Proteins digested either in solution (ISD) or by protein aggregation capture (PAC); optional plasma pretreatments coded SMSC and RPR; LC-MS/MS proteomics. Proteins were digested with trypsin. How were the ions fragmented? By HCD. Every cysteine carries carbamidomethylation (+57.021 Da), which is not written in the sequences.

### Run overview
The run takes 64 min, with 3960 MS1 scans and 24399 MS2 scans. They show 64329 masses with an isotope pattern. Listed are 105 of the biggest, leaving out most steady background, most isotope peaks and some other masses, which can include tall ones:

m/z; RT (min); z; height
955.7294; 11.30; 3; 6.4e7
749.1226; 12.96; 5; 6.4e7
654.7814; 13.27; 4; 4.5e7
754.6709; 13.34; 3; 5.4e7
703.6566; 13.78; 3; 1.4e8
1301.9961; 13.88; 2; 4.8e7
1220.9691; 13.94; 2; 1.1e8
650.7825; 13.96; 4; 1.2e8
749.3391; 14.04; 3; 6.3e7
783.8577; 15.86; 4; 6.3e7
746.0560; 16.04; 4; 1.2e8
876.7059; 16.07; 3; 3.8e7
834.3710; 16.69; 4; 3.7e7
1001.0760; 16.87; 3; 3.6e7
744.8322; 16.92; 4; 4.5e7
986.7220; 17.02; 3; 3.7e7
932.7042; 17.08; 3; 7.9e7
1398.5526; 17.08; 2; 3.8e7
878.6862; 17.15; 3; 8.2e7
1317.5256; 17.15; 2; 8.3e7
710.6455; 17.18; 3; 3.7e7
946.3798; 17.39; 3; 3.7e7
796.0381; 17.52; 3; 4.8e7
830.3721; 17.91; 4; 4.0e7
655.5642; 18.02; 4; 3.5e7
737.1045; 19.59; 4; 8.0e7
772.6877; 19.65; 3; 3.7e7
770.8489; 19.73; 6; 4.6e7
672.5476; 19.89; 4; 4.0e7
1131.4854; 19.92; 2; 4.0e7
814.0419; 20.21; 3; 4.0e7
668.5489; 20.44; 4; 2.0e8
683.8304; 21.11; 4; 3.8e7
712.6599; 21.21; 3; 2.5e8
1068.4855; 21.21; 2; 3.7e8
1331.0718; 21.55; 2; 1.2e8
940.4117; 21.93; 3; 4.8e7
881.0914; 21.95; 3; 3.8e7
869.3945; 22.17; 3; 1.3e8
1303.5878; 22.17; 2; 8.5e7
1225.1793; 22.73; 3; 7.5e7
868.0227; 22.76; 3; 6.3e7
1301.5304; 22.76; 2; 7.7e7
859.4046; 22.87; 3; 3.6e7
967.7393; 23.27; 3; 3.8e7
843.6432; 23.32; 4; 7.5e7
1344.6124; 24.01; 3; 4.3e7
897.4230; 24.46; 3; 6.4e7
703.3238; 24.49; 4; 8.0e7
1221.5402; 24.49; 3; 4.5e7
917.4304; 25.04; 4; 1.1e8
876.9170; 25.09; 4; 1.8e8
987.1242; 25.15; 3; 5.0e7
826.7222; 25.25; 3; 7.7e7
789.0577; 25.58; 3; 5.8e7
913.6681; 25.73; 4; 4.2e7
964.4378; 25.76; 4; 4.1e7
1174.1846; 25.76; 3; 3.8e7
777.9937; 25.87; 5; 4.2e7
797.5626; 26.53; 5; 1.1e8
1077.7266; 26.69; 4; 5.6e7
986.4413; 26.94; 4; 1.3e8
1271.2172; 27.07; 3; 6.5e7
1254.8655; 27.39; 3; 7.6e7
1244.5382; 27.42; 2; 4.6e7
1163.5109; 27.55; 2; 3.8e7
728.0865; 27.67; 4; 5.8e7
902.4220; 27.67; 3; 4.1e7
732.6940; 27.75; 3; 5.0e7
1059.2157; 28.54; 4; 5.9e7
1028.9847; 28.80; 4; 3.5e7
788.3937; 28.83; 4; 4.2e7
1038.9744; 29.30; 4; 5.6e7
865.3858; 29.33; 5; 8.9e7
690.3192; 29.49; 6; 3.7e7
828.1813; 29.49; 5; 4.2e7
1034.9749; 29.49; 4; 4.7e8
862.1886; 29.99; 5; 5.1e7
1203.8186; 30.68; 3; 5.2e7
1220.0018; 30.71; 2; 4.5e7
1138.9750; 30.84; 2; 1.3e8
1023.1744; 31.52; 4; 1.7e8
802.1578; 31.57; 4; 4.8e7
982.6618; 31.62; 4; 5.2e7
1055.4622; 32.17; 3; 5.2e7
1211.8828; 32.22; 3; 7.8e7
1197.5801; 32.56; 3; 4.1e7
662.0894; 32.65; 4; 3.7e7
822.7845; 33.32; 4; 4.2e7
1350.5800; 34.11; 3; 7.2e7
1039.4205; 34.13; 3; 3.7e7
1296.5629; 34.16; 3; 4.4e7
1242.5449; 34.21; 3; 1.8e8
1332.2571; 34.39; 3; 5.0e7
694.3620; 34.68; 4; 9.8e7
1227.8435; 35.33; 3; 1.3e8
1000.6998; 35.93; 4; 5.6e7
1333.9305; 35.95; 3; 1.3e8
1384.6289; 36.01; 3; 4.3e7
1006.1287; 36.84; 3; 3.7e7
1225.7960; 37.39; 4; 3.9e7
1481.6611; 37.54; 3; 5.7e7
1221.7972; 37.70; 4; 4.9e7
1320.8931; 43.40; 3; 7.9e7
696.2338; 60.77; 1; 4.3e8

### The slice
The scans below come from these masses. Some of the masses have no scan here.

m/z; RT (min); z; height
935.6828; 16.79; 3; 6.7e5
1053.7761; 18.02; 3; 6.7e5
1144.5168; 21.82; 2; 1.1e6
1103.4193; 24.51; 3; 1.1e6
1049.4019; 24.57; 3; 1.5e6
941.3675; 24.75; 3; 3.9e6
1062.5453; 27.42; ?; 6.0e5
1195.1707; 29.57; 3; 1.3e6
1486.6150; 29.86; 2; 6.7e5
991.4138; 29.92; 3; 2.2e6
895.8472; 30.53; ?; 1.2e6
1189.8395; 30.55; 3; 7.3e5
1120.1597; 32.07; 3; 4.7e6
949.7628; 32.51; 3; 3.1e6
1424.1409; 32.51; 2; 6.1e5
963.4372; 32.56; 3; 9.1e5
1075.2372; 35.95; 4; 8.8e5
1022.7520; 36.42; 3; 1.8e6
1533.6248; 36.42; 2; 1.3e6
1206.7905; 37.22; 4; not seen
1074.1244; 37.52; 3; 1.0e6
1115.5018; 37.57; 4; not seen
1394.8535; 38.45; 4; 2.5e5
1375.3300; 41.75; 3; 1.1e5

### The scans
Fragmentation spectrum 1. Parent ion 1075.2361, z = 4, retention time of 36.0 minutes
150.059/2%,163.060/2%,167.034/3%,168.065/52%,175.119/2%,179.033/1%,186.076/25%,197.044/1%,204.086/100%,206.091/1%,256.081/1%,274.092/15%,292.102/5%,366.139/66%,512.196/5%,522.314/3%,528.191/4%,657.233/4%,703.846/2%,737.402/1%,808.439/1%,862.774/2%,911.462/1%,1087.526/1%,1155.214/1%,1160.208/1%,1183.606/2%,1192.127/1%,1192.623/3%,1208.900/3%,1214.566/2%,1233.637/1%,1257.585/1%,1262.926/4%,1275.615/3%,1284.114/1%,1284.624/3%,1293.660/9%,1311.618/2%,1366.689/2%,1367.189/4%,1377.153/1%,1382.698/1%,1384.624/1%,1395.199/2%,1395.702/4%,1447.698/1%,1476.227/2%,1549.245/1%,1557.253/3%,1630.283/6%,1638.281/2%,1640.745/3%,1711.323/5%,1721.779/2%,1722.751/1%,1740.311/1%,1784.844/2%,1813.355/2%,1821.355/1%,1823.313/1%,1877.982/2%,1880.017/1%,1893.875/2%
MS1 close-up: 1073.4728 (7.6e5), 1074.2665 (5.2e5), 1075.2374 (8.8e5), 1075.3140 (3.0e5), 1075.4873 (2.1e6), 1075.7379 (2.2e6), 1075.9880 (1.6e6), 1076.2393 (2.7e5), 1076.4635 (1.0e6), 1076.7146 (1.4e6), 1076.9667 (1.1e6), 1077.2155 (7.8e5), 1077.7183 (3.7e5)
Top hit: no peptide assigned

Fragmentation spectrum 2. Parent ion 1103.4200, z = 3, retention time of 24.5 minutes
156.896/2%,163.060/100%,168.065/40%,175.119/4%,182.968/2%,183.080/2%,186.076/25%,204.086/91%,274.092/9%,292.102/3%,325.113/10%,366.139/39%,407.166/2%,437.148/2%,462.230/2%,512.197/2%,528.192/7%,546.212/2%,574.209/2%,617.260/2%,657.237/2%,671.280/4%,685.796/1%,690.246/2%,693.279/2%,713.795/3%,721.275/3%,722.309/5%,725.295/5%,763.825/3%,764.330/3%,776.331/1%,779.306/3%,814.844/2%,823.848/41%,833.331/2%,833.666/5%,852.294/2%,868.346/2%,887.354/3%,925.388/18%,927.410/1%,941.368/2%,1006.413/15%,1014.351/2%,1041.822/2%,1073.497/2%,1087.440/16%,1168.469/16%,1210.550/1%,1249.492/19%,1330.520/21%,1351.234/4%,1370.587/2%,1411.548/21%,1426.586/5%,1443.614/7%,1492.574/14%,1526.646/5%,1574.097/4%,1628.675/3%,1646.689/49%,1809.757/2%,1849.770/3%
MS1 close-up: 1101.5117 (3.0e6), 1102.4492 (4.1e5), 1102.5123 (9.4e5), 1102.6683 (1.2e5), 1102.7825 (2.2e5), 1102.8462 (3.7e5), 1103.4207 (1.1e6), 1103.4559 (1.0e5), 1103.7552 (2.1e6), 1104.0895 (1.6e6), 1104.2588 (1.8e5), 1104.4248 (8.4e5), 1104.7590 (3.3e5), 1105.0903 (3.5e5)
Top hit: unknown

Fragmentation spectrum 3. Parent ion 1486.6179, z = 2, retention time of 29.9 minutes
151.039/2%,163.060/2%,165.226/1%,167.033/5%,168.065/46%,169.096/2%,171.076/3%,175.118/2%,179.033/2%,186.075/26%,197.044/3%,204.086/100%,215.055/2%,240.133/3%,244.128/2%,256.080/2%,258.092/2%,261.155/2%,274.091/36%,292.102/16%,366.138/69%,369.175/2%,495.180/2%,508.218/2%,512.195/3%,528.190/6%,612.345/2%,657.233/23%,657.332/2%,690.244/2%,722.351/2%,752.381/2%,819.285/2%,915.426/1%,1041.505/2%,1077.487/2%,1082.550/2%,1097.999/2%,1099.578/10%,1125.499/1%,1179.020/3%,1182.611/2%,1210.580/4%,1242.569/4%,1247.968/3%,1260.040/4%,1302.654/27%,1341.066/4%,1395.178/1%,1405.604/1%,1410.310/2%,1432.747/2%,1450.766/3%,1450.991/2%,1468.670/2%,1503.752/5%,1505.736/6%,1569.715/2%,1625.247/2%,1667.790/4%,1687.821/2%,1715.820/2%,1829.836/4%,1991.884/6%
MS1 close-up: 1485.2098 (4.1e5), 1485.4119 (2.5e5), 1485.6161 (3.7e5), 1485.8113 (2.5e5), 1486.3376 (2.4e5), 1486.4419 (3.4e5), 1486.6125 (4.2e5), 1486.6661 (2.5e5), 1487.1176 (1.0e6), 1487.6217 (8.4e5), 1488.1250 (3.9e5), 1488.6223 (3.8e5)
Top hit: no confident match

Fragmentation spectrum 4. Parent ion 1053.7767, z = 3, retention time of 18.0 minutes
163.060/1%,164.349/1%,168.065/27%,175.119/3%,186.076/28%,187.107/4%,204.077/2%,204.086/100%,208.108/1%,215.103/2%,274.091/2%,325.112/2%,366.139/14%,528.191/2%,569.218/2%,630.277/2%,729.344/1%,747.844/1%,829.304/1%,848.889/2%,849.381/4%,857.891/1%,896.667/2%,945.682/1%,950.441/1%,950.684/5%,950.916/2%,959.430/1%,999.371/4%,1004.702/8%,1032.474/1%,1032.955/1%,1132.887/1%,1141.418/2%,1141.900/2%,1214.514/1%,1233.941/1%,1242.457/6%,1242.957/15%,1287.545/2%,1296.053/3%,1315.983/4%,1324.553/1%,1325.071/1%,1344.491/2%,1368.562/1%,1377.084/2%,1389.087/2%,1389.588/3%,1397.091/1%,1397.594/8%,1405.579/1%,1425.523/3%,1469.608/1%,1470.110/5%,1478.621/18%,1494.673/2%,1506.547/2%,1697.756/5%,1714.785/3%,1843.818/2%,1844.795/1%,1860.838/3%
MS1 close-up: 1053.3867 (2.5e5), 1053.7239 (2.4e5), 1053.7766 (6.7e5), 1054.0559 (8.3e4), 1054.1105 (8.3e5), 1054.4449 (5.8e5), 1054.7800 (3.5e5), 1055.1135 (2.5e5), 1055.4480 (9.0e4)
Top hit: QPGEN(+1647.61)GSIVTCGHR (probable)
Peak assignments: 204.086 is HexNAc, 186.076 is HexNAc-H2O, 168.065 is HexNAc-2H2O, 366.139 is HexHexNAc, 1714.785 is Y1, 175.119 is y1, 1860.838 is Y1+Fuc, 528.191 is Hex2HexNAc, 630.277 is y5, 857.891 is Y1++, 1032.474 is Y2+Fuc++, 959.430 is Y2++, 729.344 is y6, 208.108 is b2-H2O

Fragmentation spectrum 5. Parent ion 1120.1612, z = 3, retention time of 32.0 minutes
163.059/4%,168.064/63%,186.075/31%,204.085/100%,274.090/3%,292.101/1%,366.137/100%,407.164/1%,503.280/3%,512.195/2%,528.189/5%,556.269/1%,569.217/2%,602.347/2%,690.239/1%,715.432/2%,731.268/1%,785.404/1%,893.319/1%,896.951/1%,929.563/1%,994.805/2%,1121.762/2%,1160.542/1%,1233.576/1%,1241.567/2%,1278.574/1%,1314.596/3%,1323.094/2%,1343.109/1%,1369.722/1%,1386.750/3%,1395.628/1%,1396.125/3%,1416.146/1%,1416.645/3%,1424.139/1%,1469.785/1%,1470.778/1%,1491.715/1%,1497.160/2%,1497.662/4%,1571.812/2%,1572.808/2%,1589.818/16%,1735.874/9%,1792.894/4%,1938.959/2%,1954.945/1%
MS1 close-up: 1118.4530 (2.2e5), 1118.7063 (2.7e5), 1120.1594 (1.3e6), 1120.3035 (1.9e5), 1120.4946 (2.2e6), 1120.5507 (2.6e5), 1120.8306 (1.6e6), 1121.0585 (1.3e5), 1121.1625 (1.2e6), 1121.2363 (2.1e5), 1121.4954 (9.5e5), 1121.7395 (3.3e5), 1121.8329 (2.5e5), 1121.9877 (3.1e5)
Top hit: EVNDTLLVNELK plus an N-glycan near 1972 Da; its composition is open (probable)
Peak assignments: 204.085 is HexNAc, 366.137 is HexHexNAc, 168.064 is HexNAc-2H2O, 186.075 is HexNAc-H2O, 1589.818 is Y1, 1735.874 is Y1+Fuc, 528.189 is Hex2HexNAc, 1792.894 is Y2, 503.280 is y4, 1386.750 is Y0, 602.347 is y5, 1938.959 is Y2+Fuc, 715.432 is y6, 512.195 is HexHexNAcFuc, 929.563 is y8, 1954.945 is Y3, 896.951 is Y2++, 785.404 is b7

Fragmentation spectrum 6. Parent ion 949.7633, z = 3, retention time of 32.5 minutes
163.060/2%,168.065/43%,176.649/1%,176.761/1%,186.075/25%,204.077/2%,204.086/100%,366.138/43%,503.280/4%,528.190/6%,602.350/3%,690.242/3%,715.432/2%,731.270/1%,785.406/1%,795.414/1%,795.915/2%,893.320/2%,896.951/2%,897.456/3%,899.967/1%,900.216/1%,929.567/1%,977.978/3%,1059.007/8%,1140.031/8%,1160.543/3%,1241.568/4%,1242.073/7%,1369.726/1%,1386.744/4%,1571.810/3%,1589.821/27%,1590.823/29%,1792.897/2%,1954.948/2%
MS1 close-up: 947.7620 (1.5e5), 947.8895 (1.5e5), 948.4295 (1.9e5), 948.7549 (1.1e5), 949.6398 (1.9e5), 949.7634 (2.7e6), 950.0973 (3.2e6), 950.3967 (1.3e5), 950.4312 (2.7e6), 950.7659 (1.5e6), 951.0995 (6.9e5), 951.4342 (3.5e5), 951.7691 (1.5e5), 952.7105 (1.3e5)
Top hit: EVN(+1460.53)DTLLVNELK (probable)
Peak assignments: 204.086 is HexNAc, 168.065 is HexNAc-2H2O, 366.138 is HexHexNAc, 1590.823 is Y1 isotope, 1589.821 is Y1, 186.075 is HexNAc-H2O, 1059.007 is Y4++, 1140.031 is Y5++, 528.190 is Hex2HexNAc, 503.280 is y4, 1386.744 is Y0, 897.456 is Y2++ isotope, 977.978 is Y3++, 602.350 is y5, 715.432 is y6, 896.951 is Y2++, 1792.897 is Y2, 1954.948 is Y3, 795.915 is Y1++ isotope, 929.567 is y8, 795.414 is Y1++, 785.406 is b7

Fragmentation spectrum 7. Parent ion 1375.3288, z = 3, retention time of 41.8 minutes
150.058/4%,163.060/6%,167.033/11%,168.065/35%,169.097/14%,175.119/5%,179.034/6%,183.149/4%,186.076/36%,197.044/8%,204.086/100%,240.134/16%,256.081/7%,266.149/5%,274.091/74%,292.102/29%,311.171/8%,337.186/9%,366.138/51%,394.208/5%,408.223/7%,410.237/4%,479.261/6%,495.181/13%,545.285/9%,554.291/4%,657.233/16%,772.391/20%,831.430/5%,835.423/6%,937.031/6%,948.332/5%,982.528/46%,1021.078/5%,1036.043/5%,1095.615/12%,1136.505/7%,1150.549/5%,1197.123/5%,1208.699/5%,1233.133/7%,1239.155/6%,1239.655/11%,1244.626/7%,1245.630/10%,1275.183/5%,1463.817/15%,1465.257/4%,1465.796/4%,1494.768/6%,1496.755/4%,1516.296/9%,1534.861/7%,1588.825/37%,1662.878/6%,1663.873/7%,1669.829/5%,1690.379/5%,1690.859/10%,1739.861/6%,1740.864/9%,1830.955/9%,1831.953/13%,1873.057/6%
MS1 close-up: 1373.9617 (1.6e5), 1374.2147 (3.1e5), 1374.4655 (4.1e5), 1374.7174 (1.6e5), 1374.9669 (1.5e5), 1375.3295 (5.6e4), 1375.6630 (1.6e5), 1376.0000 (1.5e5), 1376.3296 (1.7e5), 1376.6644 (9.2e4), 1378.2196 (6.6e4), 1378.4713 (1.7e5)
Top hit: no peptide assigned

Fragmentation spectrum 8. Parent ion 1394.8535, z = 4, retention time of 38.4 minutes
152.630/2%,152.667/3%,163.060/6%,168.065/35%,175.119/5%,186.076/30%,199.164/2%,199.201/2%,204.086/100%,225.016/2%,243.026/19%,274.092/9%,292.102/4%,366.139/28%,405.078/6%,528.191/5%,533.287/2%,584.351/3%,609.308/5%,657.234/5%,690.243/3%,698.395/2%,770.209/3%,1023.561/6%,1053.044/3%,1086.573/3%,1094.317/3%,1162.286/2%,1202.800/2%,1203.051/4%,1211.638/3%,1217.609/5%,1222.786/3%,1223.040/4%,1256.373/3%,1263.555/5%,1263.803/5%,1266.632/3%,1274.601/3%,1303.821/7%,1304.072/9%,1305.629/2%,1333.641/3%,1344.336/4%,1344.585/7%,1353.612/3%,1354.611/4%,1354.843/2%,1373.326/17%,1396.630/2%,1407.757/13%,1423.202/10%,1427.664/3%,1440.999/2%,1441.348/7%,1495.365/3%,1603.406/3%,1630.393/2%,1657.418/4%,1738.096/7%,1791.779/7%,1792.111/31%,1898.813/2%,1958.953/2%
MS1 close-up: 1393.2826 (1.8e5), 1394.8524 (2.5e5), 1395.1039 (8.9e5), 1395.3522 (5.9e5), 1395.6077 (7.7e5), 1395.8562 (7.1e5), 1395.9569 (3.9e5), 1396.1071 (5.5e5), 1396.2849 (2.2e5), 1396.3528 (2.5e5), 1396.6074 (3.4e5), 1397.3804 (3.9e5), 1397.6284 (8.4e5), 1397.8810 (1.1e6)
Top hit: no peptide assigned

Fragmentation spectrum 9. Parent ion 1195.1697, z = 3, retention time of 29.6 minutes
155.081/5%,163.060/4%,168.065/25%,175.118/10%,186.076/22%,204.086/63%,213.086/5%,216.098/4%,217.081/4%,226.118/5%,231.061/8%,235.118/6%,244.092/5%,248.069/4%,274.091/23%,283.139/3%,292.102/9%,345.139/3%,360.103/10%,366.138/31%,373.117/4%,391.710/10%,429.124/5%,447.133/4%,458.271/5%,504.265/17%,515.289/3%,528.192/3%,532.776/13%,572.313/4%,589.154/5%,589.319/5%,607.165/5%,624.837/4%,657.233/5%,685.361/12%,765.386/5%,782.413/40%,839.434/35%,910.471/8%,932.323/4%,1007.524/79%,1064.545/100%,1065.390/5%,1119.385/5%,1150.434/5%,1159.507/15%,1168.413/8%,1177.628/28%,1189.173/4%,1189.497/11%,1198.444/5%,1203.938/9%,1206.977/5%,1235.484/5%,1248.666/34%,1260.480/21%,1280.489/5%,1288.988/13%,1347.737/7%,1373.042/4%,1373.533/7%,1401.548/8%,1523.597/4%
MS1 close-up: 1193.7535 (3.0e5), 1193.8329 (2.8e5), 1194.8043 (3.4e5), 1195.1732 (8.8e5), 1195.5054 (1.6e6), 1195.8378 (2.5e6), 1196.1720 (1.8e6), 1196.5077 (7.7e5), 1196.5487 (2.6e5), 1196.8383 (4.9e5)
Top hit: DDESCPDLP(+15.99)HSCSCSETNEVALGPAGPP(+15.99)GGP(+15.99)GLR (possible) or DDESCP(+15.99)DLPHSCSCSETNEVALGPAGPP(+15.99)GGP(+15.99)GLR (unlikely) or DDESCPDLPH(+15.99)SCSCSETNEVALGPAGPP(+15.99)GGP(+15.99)GLR (unlikely)
The peaks do not settle the modification site.
Peak assignments (first sequence): 1064.545 is y12, 1007.524 is y11, 782.413 is y8, 839.434 is y9, 1248.666 is y14, 1177.628 is y13, 1260.480 is b22++, 504.265 is y11++, 1288.988 is b23++, 532.776 is y12++, 685.361 is y7, 1189.497 is prec-NH3+++, 175.118 is y1, 360.103 is b3, 391.710 is y8++, 1203.938 is b21++, 1168.413 is b20++, 910.471 is y10, 231.061 is b2, 1401.548 is b26++, 1373.533 is b25++ isotope, 1347.737 is y15, 458.271 is y4, 1280.489 is b23-NH3++, 765.386 is y8-NH3, 226.118 is int GPA, 155.081 is int GP, 213.086 is int PD, 244.092 is int NE, 607.165 is b5, 429.124 is b4-H2O, 589.154 is b5-H2O, 589.319 is y13++, 1189.173 is prec-H2O+++, 217.081 is int ES, 216.098 is int TN, 624.837 is y14++, 373.117 is int CPD, 447.133 is b4, 932.323 is b8, 572.313 is y6, 1373.042 is b25++, 248.069 is int SC, 515.289 is y5, 345.139 is int ETN, 283.139 is int GPAG

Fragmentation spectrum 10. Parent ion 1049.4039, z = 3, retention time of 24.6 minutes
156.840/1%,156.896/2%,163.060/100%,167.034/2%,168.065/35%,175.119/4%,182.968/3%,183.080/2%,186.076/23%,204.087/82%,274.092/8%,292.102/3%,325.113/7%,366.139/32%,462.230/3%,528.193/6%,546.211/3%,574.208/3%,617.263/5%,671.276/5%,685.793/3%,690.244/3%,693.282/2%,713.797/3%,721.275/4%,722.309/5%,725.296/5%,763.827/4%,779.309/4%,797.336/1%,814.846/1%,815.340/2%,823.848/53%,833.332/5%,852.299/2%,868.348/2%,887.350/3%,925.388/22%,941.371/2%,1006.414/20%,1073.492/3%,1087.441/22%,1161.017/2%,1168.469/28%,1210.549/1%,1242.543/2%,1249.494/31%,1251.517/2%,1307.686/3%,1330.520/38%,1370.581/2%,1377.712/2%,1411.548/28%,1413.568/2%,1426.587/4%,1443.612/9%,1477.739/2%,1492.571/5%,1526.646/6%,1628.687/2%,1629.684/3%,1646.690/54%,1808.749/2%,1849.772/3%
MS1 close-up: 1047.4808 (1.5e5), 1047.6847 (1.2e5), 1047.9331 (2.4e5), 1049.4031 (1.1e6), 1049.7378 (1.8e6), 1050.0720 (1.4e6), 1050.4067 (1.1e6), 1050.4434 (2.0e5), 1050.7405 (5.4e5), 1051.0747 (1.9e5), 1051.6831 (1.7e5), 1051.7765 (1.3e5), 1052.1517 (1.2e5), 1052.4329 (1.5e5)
Top hit: YECHFFNGTER carrying about 1687 Da of N-glycan of unsettled composition (probable)
Peak assignments: 204.087 is HexNAc, 168.065 is HexNAc-2H2O, 366.139 is HexHexNAc, 186.076 is HexNAc-H2O, 1006.414 is Y2+Fuc++, 528.193 is Hex2HexNAc, 671.276 is Y2+Fuc+++, 175.119 is y1, 462.230 is y4, 574.208 is int ECHF, 1808.749 is Y1+Fuc

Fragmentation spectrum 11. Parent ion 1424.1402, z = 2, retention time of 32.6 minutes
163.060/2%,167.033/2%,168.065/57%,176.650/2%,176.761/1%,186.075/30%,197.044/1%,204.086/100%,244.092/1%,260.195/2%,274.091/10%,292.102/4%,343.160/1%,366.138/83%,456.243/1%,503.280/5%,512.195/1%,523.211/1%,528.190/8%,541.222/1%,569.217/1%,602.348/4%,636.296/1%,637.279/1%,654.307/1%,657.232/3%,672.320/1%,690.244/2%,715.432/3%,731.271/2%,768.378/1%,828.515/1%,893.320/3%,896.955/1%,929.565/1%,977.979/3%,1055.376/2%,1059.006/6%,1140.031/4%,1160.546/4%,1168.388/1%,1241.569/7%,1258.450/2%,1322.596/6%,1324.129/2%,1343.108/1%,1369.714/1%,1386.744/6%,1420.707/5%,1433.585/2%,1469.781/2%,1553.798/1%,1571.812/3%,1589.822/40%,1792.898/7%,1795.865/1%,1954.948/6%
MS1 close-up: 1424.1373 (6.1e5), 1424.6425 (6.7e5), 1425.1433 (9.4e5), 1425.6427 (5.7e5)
Top hit: EVNDTLLVNELK carrying about 1461 Da of N-glycan of unsettled composition (probable)
Peak assignments: 204.086 is HexNAc, 366.138 is HexHexNAc, 168.065 is HexNAc-2H2O, 1589.822 is Y1, 186.075 is HexNAc-H2O, 528.190 is Hex2HexNAc, 1792.898 is Y2, 1954.948 is Y3, 1386.744 is Y0, 1059.006 is Y4++, 503.280 is y4, 1140.031 is Y5++, 602.348 is y5, 715.432 is y6, 977.979 is Y3++, 260.195 is y2, 929.565 is y8, 456.243 is int LVNE, 541.222 is b5-H2O, 343.160 is b3, 828.515 is y7, 768.378 is b7-NH3, 654.307 is b6-H2O, 672.320 is b6, 244.092 is int NE, 896.955 is Y2++

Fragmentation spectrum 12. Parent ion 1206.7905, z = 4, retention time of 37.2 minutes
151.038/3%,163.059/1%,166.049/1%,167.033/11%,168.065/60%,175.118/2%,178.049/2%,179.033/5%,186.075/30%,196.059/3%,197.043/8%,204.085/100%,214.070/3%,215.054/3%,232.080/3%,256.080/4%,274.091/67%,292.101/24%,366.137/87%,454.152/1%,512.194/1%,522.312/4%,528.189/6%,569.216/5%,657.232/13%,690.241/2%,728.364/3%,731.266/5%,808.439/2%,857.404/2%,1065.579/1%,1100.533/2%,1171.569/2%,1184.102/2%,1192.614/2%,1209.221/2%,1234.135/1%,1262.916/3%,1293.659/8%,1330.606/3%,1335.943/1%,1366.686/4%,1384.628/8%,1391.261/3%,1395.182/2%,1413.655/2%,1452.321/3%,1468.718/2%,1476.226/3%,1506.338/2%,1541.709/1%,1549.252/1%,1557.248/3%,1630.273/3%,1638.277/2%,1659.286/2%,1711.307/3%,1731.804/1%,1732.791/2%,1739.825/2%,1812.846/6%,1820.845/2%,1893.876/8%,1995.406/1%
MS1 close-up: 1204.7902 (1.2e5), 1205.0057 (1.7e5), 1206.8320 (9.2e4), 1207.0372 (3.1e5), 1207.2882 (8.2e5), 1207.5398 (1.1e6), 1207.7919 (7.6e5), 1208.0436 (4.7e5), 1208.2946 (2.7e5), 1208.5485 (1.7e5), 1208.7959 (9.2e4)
Top hit: not identified

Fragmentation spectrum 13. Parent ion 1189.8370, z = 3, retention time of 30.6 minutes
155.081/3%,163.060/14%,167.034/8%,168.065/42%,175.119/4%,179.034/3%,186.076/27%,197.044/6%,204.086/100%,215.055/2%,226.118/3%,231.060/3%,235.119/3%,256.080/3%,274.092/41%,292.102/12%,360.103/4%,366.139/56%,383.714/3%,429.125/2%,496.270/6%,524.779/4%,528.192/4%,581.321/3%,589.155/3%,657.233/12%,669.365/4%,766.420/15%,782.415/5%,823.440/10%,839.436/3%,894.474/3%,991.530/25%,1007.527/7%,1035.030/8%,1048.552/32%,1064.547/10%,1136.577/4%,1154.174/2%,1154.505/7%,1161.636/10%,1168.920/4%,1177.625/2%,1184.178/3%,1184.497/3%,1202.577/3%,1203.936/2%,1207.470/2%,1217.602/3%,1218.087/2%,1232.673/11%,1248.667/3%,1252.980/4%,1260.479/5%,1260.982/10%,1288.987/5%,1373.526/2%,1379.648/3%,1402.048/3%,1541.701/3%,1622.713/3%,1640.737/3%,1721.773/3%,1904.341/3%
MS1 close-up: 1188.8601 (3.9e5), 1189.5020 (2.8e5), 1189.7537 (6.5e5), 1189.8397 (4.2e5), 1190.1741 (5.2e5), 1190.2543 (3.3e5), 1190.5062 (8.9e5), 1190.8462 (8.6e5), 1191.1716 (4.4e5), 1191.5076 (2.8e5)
Top hit: DDESCPDLP(+15.99)HSCSCSETNEVALGPAGPP(+15.99)GGPGLR (unlikely) or DDESCP(+15.99)DLPHSCSCSETNEVALGPAGPP(+15.99)GGPGLR (unlikely) or DDESCP(+15.99)DLPHSCSCSETNEVALGPAGPPGGP(+15.99)GLR (unlikely) or DDESCPDLP(+15.99)HSCSCSETNEVALGPAGPPGGP(+15.99)GLR (unlikely)
The peaks do not settle the modification site.
Peak assignments (first sequence): 1048.552 is y12, 991.530 is y11, 766.420 is y8, 1232.673 is y14, 823.440 is y9, 1260.982 is b22++ isotope, 1161.636 is y13, 496.270 is y11++, 1288.987 is b23++, 1260.479 is b22++, 360.103 is b3, 669.365 is y7, 175.119 is y1, 524.779 is y12++, 231.060 is b2, 894.474 is y10, 589.155 is b5-H2O, 226.118 is int GPA, 383.714 is y8++, 581.321 is y13++, 429.125 is b4-H2O, 1203.936 is b21++

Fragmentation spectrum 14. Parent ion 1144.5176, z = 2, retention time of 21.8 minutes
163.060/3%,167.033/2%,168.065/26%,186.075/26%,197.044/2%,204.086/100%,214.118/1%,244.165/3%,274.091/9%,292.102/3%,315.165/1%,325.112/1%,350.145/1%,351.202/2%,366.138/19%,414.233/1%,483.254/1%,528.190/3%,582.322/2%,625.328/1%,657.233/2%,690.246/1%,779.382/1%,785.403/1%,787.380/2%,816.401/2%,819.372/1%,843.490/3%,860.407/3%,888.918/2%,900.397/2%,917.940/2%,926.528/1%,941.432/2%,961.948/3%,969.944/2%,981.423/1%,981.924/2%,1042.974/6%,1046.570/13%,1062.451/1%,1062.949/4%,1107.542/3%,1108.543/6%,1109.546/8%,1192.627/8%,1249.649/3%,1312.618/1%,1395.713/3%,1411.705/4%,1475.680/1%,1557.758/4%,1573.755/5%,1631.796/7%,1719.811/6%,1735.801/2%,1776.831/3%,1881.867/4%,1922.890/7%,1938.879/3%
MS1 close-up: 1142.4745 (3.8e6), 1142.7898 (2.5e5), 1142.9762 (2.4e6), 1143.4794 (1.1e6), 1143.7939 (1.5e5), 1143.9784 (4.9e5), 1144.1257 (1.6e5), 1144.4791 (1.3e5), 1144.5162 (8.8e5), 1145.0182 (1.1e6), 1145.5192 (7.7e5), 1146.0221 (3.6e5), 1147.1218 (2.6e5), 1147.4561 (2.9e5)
Top hit: TVNVSVPK plus an N-glycan near 1445 Da; its composition is open (probable)
Peak assignments: 204.086 is HexNAc, 168.065 is HexNAc-2H2O, 186.075 is HexNAc-H2O, 366.138 is HexHexNAc, 1046.570 is Y1, 1192.627 is Y1+Fuc, 1573.755 is Y4, 1411.705 is Y3, 843.490 is Y0, 528.190 is Hex2HexNAc, 1395.713 is Y2+Fuc, 1249.649 is Y2, 244.165 is y2, 582.322 is b6-H2O, 787.380 is Y4++, 1735.801 is Y5, 483.254 is b5-H2O, 414.233 is b4, 625.328 is Y2++, 315.165 is b3, 214.118 is int VN

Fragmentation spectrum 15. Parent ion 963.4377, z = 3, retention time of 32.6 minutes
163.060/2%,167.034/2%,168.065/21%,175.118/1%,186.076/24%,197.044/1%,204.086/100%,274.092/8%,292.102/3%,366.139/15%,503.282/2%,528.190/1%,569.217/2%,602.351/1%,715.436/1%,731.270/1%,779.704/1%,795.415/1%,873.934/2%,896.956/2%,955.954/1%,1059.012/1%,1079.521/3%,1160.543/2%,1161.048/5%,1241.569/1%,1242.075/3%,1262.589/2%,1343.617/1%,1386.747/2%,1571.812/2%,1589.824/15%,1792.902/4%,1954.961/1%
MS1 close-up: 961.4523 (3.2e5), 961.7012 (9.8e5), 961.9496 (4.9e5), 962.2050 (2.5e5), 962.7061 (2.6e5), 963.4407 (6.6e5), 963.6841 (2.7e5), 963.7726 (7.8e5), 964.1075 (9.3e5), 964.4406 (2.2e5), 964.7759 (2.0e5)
Top hit: EVNDTLLVNELK, glycosylated (about 1502 Da of glycan, composition uncertain) (probable)
Peak assignments: 204.086 is HexNAc, 186.076 is HexNAc-H2O, 168.065 is HexNAc-2H2O, 1589.824 is Y1, 366.139 is HexHexNAc, 1792.902 is Y2, 896.956 is Y2++, 1386.747 is Y0, 503.282 is y4, 528.190 is Hex2HexNAc, 602.351 is y5, 1954.961 is Y3, 1059.012 is Y4++, 715.436 is y6, 795.415 is Y1++

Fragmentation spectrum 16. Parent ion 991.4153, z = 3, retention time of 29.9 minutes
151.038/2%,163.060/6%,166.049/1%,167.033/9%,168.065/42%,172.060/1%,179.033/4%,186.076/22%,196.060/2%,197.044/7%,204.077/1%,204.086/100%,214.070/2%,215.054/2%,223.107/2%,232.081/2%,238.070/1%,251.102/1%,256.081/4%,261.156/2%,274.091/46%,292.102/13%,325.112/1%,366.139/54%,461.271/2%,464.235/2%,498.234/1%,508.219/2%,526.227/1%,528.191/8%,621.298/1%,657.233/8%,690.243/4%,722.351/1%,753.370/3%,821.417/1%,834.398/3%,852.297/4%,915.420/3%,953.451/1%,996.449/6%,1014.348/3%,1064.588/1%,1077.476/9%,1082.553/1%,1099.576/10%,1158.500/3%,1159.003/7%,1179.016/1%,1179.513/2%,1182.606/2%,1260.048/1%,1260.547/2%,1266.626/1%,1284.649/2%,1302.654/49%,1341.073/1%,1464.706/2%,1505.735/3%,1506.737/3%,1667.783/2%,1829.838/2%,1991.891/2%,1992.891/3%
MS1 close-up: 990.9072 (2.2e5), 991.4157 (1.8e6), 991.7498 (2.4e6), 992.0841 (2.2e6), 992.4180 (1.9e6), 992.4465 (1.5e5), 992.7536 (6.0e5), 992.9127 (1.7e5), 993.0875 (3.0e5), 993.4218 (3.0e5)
Top hit: SYAGFLTVN(+1872.65)K (probable)
Peak assignments: 204.086 is HexNAc, 366.139 is HexHexNAc, 1302.654 is Y1, 274.091 is NeuAc-H2O, 168.065 is HexNAc-2H2O, 186.076 is HexNAc-H2O, 292.102 is NeuAc, 1099.576 is Y0, 657.233 is HexHexNAcNeuAc, 528.191 is Hex2HexNAc, 996.449 is Y5++, 915.420 is Y4++, 1506.737 is Y2 isotope, 1505.735 is Y2, 1992.891 is Y5 isotope, 834.398 is Y3++, 753.370 is Y2++, 1829.838 is Y4, 223.107 is a2, 1991.891 is Y5, 461.271 is y4, 261.156 is y2, 508.219 is b5-H2O, 1667.783 is Y3, 526.227 is b5, 621.298 is b6-H2O, 251.102 is b2, 821.417 is b8-H2O, 722.351 is b7-H2O, 498.234 is a5

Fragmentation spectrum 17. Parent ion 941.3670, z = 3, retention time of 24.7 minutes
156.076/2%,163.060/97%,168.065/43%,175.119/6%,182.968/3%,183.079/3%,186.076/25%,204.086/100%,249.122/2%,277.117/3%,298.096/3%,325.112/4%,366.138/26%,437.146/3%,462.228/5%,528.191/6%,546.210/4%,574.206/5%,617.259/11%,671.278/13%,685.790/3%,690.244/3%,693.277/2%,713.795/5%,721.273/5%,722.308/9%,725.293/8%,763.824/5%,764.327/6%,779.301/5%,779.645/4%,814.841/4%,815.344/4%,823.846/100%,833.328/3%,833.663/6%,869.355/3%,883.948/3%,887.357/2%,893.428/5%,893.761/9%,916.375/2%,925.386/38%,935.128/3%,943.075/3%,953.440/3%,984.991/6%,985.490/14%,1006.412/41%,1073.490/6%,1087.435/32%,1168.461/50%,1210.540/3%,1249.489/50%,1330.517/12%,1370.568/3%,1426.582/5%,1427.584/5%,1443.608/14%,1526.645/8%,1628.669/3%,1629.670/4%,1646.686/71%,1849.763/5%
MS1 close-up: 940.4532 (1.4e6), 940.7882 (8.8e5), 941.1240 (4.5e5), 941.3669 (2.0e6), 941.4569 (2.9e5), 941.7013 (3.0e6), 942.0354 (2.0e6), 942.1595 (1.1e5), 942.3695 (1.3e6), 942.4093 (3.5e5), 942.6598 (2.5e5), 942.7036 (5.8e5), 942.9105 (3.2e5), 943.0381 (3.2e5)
Top hit: not identified

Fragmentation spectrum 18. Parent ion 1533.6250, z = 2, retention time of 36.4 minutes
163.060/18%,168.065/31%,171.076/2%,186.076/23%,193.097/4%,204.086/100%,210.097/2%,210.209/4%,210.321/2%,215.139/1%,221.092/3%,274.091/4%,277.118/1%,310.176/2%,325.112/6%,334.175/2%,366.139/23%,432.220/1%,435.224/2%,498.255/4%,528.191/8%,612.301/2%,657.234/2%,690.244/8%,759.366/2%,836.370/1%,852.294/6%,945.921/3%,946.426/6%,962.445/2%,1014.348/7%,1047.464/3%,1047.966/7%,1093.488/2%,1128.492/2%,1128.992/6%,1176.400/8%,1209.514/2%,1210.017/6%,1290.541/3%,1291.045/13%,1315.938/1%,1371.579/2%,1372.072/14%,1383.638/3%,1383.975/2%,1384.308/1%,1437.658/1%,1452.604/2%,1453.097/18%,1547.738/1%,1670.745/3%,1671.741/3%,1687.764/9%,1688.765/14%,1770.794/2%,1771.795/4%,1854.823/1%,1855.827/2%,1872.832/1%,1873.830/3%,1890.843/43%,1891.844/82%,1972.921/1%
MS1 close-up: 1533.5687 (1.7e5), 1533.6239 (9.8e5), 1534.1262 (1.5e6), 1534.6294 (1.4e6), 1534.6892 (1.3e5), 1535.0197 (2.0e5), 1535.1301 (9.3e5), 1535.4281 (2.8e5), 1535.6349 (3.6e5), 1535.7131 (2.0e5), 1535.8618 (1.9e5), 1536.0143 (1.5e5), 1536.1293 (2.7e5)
Top hit: GYLTSFEMFNSTYK plus an N-glycan near 1378 Da; its composition is open (probable)
Peak assignments: 204.086 is HexNAc, 1891.844 is Y1 isotope, 1890.843 is Y1, 168.065 is HexNAc-2H2O, 366.139 is HexHexNAc, 186.076 is HexNAc-H2O, 1688.765 is Y0 isotope, 1687.764 is Y0, 528.191 is Hex2HexNAc, 1128.992 is Y3++ isotope, 946.426 is Y1++ isotope, 193.097 is a2, 498.255 is y4, 221.092 is b2, 1047.464 is Y2++, 945.921 is Y1++, 1290.541 is Y5++, 1128.492 is Y3++, 334.175 is b3, 310.176 is y2, 1209.514 is Y4++, 612.301 is y5, 759.366 is y6, 435.224 is b4, 277.118 is int FE, 215.139 is int LT

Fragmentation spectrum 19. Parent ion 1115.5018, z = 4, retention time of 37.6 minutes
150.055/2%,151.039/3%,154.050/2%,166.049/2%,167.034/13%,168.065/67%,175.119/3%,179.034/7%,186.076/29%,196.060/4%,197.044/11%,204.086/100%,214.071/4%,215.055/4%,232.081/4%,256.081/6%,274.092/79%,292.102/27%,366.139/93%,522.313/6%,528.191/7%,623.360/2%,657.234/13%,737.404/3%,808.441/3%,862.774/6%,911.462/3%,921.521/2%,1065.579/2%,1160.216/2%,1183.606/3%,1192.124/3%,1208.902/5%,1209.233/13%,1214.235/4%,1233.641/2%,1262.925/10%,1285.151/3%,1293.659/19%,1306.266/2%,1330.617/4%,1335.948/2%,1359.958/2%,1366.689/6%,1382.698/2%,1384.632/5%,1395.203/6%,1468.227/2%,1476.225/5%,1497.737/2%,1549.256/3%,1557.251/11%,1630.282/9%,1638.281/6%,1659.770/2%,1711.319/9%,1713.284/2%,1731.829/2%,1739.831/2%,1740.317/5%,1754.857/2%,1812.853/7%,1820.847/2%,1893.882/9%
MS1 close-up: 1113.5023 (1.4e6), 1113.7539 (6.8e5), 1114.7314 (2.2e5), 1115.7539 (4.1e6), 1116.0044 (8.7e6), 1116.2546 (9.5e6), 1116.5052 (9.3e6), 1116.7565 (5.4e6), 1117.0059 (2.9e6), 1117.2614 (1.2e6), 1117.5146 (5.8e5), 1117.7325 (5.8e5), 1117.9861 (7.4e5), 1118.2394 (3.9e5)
Top hit: LGLSFNSISAVDNGSLANTPHLR plus an N-glycan near 2076 Da; its composition is open (probable)
Peak assignments: 204.086 is HexNAc, 366.139 is HexHexNAc, 274.092 is NeuAc-H2O, 168.065 is HexNAc-2H2O, 186.076 is HexNAc-H2O, 292.102 is NeuAc, 1293.659 is Y1++, 657.234 is HexHexNAcNeuAc, 1557.251 is Y4++, 528.191 is Hex2HexNAc, 1638.281 is Y5++, 522.313 is y4, 862.774 is Y1+++, 1395.203 is Y2++, 1476.225 is Y3++, 808.441 is y7, 1192.124 is Y0++, 737.404 is y6, 175.119 is y1, 623.360 is y5, 1065.579 is y10, 921.521 is y8

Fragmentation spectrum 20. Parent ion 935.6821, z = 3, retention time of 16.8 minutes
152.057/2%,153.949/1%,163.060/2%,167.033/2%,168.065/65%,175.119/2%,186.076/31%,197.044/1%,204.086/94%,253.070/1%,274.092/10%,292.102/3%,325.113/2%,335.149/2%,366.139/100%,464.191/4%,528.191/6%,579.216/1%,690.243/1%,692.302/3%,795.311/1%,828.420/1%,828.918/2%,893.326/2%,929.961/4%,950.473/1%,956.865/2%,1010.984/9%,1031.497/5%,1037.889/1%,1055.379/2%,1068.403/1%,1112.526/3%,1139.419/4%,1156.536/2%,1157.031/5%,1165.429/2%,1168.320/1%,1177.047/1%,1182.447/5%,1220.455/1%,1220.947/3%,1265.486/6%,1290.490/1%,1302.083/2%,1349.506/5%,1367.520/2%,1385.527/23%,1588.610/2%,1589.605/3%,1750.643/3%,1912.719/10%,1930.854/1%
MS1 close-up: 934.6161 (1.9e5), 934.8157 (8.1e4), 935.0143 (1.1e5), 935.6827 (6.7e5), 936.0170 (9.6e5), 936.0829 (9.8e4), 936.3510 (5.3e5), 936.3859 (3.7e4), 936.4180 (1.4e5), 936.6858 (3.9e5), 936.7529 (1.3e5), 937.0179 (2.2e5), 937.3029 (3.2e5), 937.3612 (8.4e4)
Top hit: NCTDIDECR with an N-glycan of about 1623 Da, composition not settled (probable)
Peak assignments: 366.139 is HexHexNAc, 204.086 is HexNAc, 168.065 is HexNAc-2H2O, 186.076 is HexNAc-H2O, 1385.527 is Y1, 1912.719 is Y4, 528.191 is Hex2HexNAc, 1182.447 is Y0, 464.191 is y3, 692.302 is y5, 1589.605 is Y2 isotope, 335.149 is y2, 175.119 is y1, 956.865 is Y4++, 1588.610 is Y2, 1037.889 is Y5++, 1068.403 is y8, 579.216 is y4

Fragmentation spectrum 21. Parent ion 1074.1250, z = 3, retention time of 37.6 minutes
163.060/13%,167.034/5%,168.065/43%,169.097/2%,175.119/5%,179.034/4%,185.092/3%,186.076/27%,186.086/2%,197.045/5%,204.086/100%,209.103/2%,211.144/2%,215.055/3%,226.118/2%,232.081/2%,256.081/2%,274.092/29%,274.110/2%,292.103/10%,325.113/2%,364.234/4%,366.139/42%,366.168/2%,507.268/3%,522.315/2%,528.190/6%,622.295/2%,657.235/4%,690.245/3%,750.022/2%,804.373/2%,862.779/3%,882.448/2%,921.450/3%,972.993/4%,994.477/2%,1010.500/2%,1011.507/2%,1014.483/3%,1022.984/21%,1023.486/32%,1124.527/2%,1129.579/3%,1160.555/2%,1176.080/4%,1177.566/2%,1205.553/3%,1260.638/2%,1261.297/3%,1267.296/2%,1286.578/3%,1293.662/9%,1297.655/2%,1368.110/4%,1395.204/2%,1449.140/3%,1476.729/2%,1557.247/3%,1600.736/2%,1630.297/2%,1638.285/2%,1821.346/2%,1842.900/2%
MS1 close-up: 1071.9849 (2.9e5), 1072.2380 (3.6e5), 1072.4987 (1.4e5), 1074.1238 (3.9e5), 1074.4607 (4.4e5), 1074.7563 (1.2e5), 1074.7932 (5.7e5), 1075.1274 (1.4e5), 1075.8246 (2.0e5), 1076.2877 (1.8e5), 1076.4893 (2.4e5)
Top hit: unidentified

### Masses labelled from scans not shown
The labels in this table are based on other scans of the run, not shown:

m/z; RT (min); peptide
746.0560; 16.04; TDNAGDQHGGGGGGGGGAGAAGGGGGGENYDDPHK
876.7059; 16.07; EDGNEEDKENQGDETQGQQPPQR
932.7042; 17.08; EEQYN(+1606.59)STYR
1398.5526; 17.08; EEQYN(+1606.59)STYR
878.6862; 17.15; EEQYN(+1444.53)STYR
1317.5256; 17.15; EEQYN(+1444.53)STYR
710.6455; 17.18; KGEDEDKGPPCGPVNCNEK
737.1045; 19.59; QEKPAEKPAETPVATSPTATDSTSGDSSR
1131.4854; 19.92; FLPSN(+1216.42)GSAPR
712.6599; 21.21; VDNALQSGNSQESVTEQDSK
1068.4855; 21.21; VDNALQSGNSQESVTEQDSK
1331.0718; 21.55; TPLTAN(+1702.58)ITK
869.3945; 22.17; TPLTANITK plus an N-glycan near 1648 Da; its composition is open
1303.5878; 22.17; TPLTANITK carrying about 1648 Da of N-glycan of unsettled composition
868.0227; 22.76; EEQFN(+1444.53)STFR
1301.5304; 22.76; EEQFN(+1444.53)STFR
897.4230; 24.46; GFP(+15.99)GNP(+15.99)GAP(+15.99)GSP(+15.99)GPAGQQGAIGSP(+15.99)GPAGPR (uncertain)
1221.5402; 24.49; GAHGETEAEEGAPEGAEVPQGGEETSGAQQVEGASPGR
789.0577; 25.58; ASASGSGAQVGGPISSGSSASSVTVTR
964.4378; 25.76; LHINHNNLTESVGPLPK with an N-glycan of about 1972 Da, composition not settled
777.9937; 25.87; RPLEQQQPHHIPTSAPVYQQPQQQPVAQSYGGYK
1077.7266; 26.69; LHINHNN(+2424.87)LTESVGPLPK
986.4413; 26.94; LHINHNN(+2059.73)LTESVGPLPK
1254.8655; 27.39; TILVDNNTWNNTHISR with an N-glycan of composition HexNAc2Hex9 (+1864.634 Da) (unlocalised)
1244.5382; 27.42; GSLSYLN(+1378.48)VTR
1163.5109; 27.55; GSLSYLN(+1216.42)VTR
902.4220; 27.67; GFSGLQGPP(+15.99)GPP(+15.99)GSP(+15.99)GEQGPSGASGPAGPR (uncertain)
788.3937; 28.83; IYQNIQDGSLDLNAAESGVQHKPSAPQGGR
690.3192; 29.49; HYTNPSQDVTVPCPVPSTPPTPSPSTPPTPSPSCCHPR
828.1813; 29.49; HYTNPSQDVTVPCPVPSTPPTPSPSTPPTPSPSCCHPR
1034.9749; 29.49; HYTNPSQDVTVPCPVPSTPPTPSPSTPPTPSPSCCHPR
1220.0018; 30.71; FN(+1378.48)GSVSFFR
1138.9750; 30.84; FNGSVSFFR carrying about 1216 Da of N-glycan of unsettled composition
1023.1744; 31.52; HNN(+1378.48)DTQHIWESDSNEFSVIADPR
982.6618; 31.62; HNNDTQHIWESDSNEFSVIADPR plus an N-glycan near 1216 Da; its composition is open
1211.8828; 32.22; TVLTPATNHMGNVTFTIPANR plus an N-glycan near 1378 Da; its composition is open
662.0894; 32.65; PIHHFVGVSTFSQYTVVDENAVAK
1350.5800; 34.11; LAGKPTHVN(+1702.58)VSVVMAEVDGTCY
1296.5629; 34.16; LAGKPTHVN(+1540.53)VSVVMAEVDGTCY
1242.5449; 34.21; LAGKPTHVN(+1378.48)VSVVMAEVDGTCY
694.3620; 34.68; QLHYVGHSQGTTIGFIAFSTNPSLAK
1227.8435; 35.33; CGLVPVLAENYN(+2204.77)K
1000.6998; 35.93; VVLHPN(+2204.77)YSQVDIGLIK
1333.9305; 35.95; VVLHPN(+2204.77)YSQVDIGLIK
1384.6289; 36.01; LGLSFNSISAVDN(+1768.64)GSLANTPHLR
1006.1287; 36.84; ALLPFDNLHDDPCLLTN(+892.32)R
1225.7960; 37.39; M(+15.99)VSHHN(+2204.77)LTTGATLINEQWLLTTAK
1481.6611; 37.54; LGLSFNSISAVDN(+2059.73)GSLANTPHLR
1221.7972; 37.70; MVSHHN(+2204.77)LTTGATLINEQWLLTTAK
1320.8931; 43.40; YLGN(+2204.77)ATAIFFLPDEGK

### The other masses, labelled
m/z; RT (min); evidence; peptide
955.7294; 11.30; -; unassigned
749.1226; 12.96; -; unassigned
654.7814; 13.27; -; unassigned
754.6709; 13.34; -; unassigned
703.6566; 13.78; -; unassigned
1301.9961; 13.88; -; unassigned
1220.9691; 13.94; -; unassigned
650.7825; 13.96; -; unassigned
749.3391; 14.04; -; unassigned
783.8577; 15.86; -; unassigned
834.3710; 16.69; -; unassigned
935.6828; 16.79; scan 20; NCTDIDECR carrying about 1623 Da of N-glycan of unsettled composition
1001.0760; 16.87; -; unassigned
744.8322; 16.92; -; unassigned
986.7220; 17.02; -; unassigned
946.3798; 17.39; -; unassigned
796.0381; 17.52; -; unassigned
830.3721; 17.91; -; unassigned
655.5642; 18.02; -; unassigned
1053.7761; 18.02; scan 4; QPGEN(+1647.61)GSIVTCGHR
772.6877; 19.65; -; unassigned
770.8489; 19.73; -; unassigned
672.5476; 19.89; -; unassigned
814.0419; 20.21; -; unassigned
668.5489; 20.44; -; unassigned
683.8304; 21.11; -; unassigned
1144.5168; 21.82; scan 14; TVNVSVPK plus an N-glycan near 1445 Da; its composition is open
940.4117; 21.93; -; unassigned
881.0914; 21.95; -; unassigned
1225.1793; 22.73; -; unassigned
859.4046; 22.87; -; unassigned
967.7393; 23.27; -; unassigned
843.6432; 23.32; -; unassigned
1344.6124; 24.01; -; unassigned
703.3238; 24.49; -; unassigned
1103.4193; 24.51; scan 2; unassigned
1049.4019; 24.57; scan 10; YECHFFNGTER carrying about 1687 Da of N-glycan of unsettled composition
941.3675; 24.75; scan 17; unassigned
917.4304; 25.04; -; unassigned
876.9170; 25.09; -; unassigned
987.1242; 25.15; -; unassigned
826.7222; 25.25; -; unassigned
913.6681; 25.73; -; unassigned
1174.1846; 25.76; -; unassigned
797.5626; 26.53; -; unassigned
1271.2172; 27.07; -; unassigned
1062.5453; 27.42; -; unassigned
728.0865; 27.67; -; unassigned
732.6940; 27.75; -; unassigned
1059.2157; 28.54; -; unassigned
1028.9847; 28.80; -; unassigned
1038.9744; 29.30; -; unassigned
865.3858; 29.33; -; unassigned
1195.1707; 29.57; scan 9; DDESCPDLP(+15.99)HSCSCSETNEVALGPAGPP(+15.99)GGP(+15.99)GLR (uncertain)
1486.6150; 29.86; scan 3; unassigned
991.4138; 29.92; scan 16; SYAGFLTVN(+1872.65)K
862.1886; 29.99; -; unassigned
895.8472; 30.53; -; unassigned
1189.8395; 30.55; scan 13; DDESCPDLP(+15.99)HSCSCSETNEVALGPAGPP(+15.99)GGPGLR (only a guess)
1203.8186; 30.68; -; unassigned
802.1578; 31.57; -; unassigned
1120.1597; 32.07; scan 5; EVNDTLLVNELK plus an N-glycan near 1972 Da; its composition is open
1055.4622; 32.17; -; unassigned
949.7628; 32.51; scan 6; EVN(+1460.53)DTLLVNELK
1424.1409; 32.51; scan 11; EVNDTLLVNELK plus an N-glycan near 1461 Da; its composition is open
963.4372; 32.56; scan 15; EVNDTLLVNELK, glycosylated (about 1502 Da of glycan, composition uncertain)
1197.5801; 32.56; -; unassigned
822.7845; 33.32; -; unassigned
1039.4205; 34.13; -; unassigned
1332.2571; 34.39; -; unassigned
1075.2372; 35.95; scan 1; unassigned
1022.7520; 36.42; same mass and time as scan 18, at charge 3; GYLTSFEMFNSTYK plus an N-glycan near 1378 Da; its composition is open
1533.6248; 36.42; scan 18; GYLTSFEMFNSTYK plus an N-glycan near 1378 Da; its composition is open
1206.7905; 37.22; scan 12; unassigned
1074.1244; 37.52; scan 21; unassigned
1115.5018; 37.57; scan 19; LGLSFNSISAVDNGSLANTPHLR, glycosylated (about 2076 Da of glycan, composition uncertain)
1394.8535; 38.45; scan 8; unassigned
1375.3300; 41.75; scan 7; unassigned
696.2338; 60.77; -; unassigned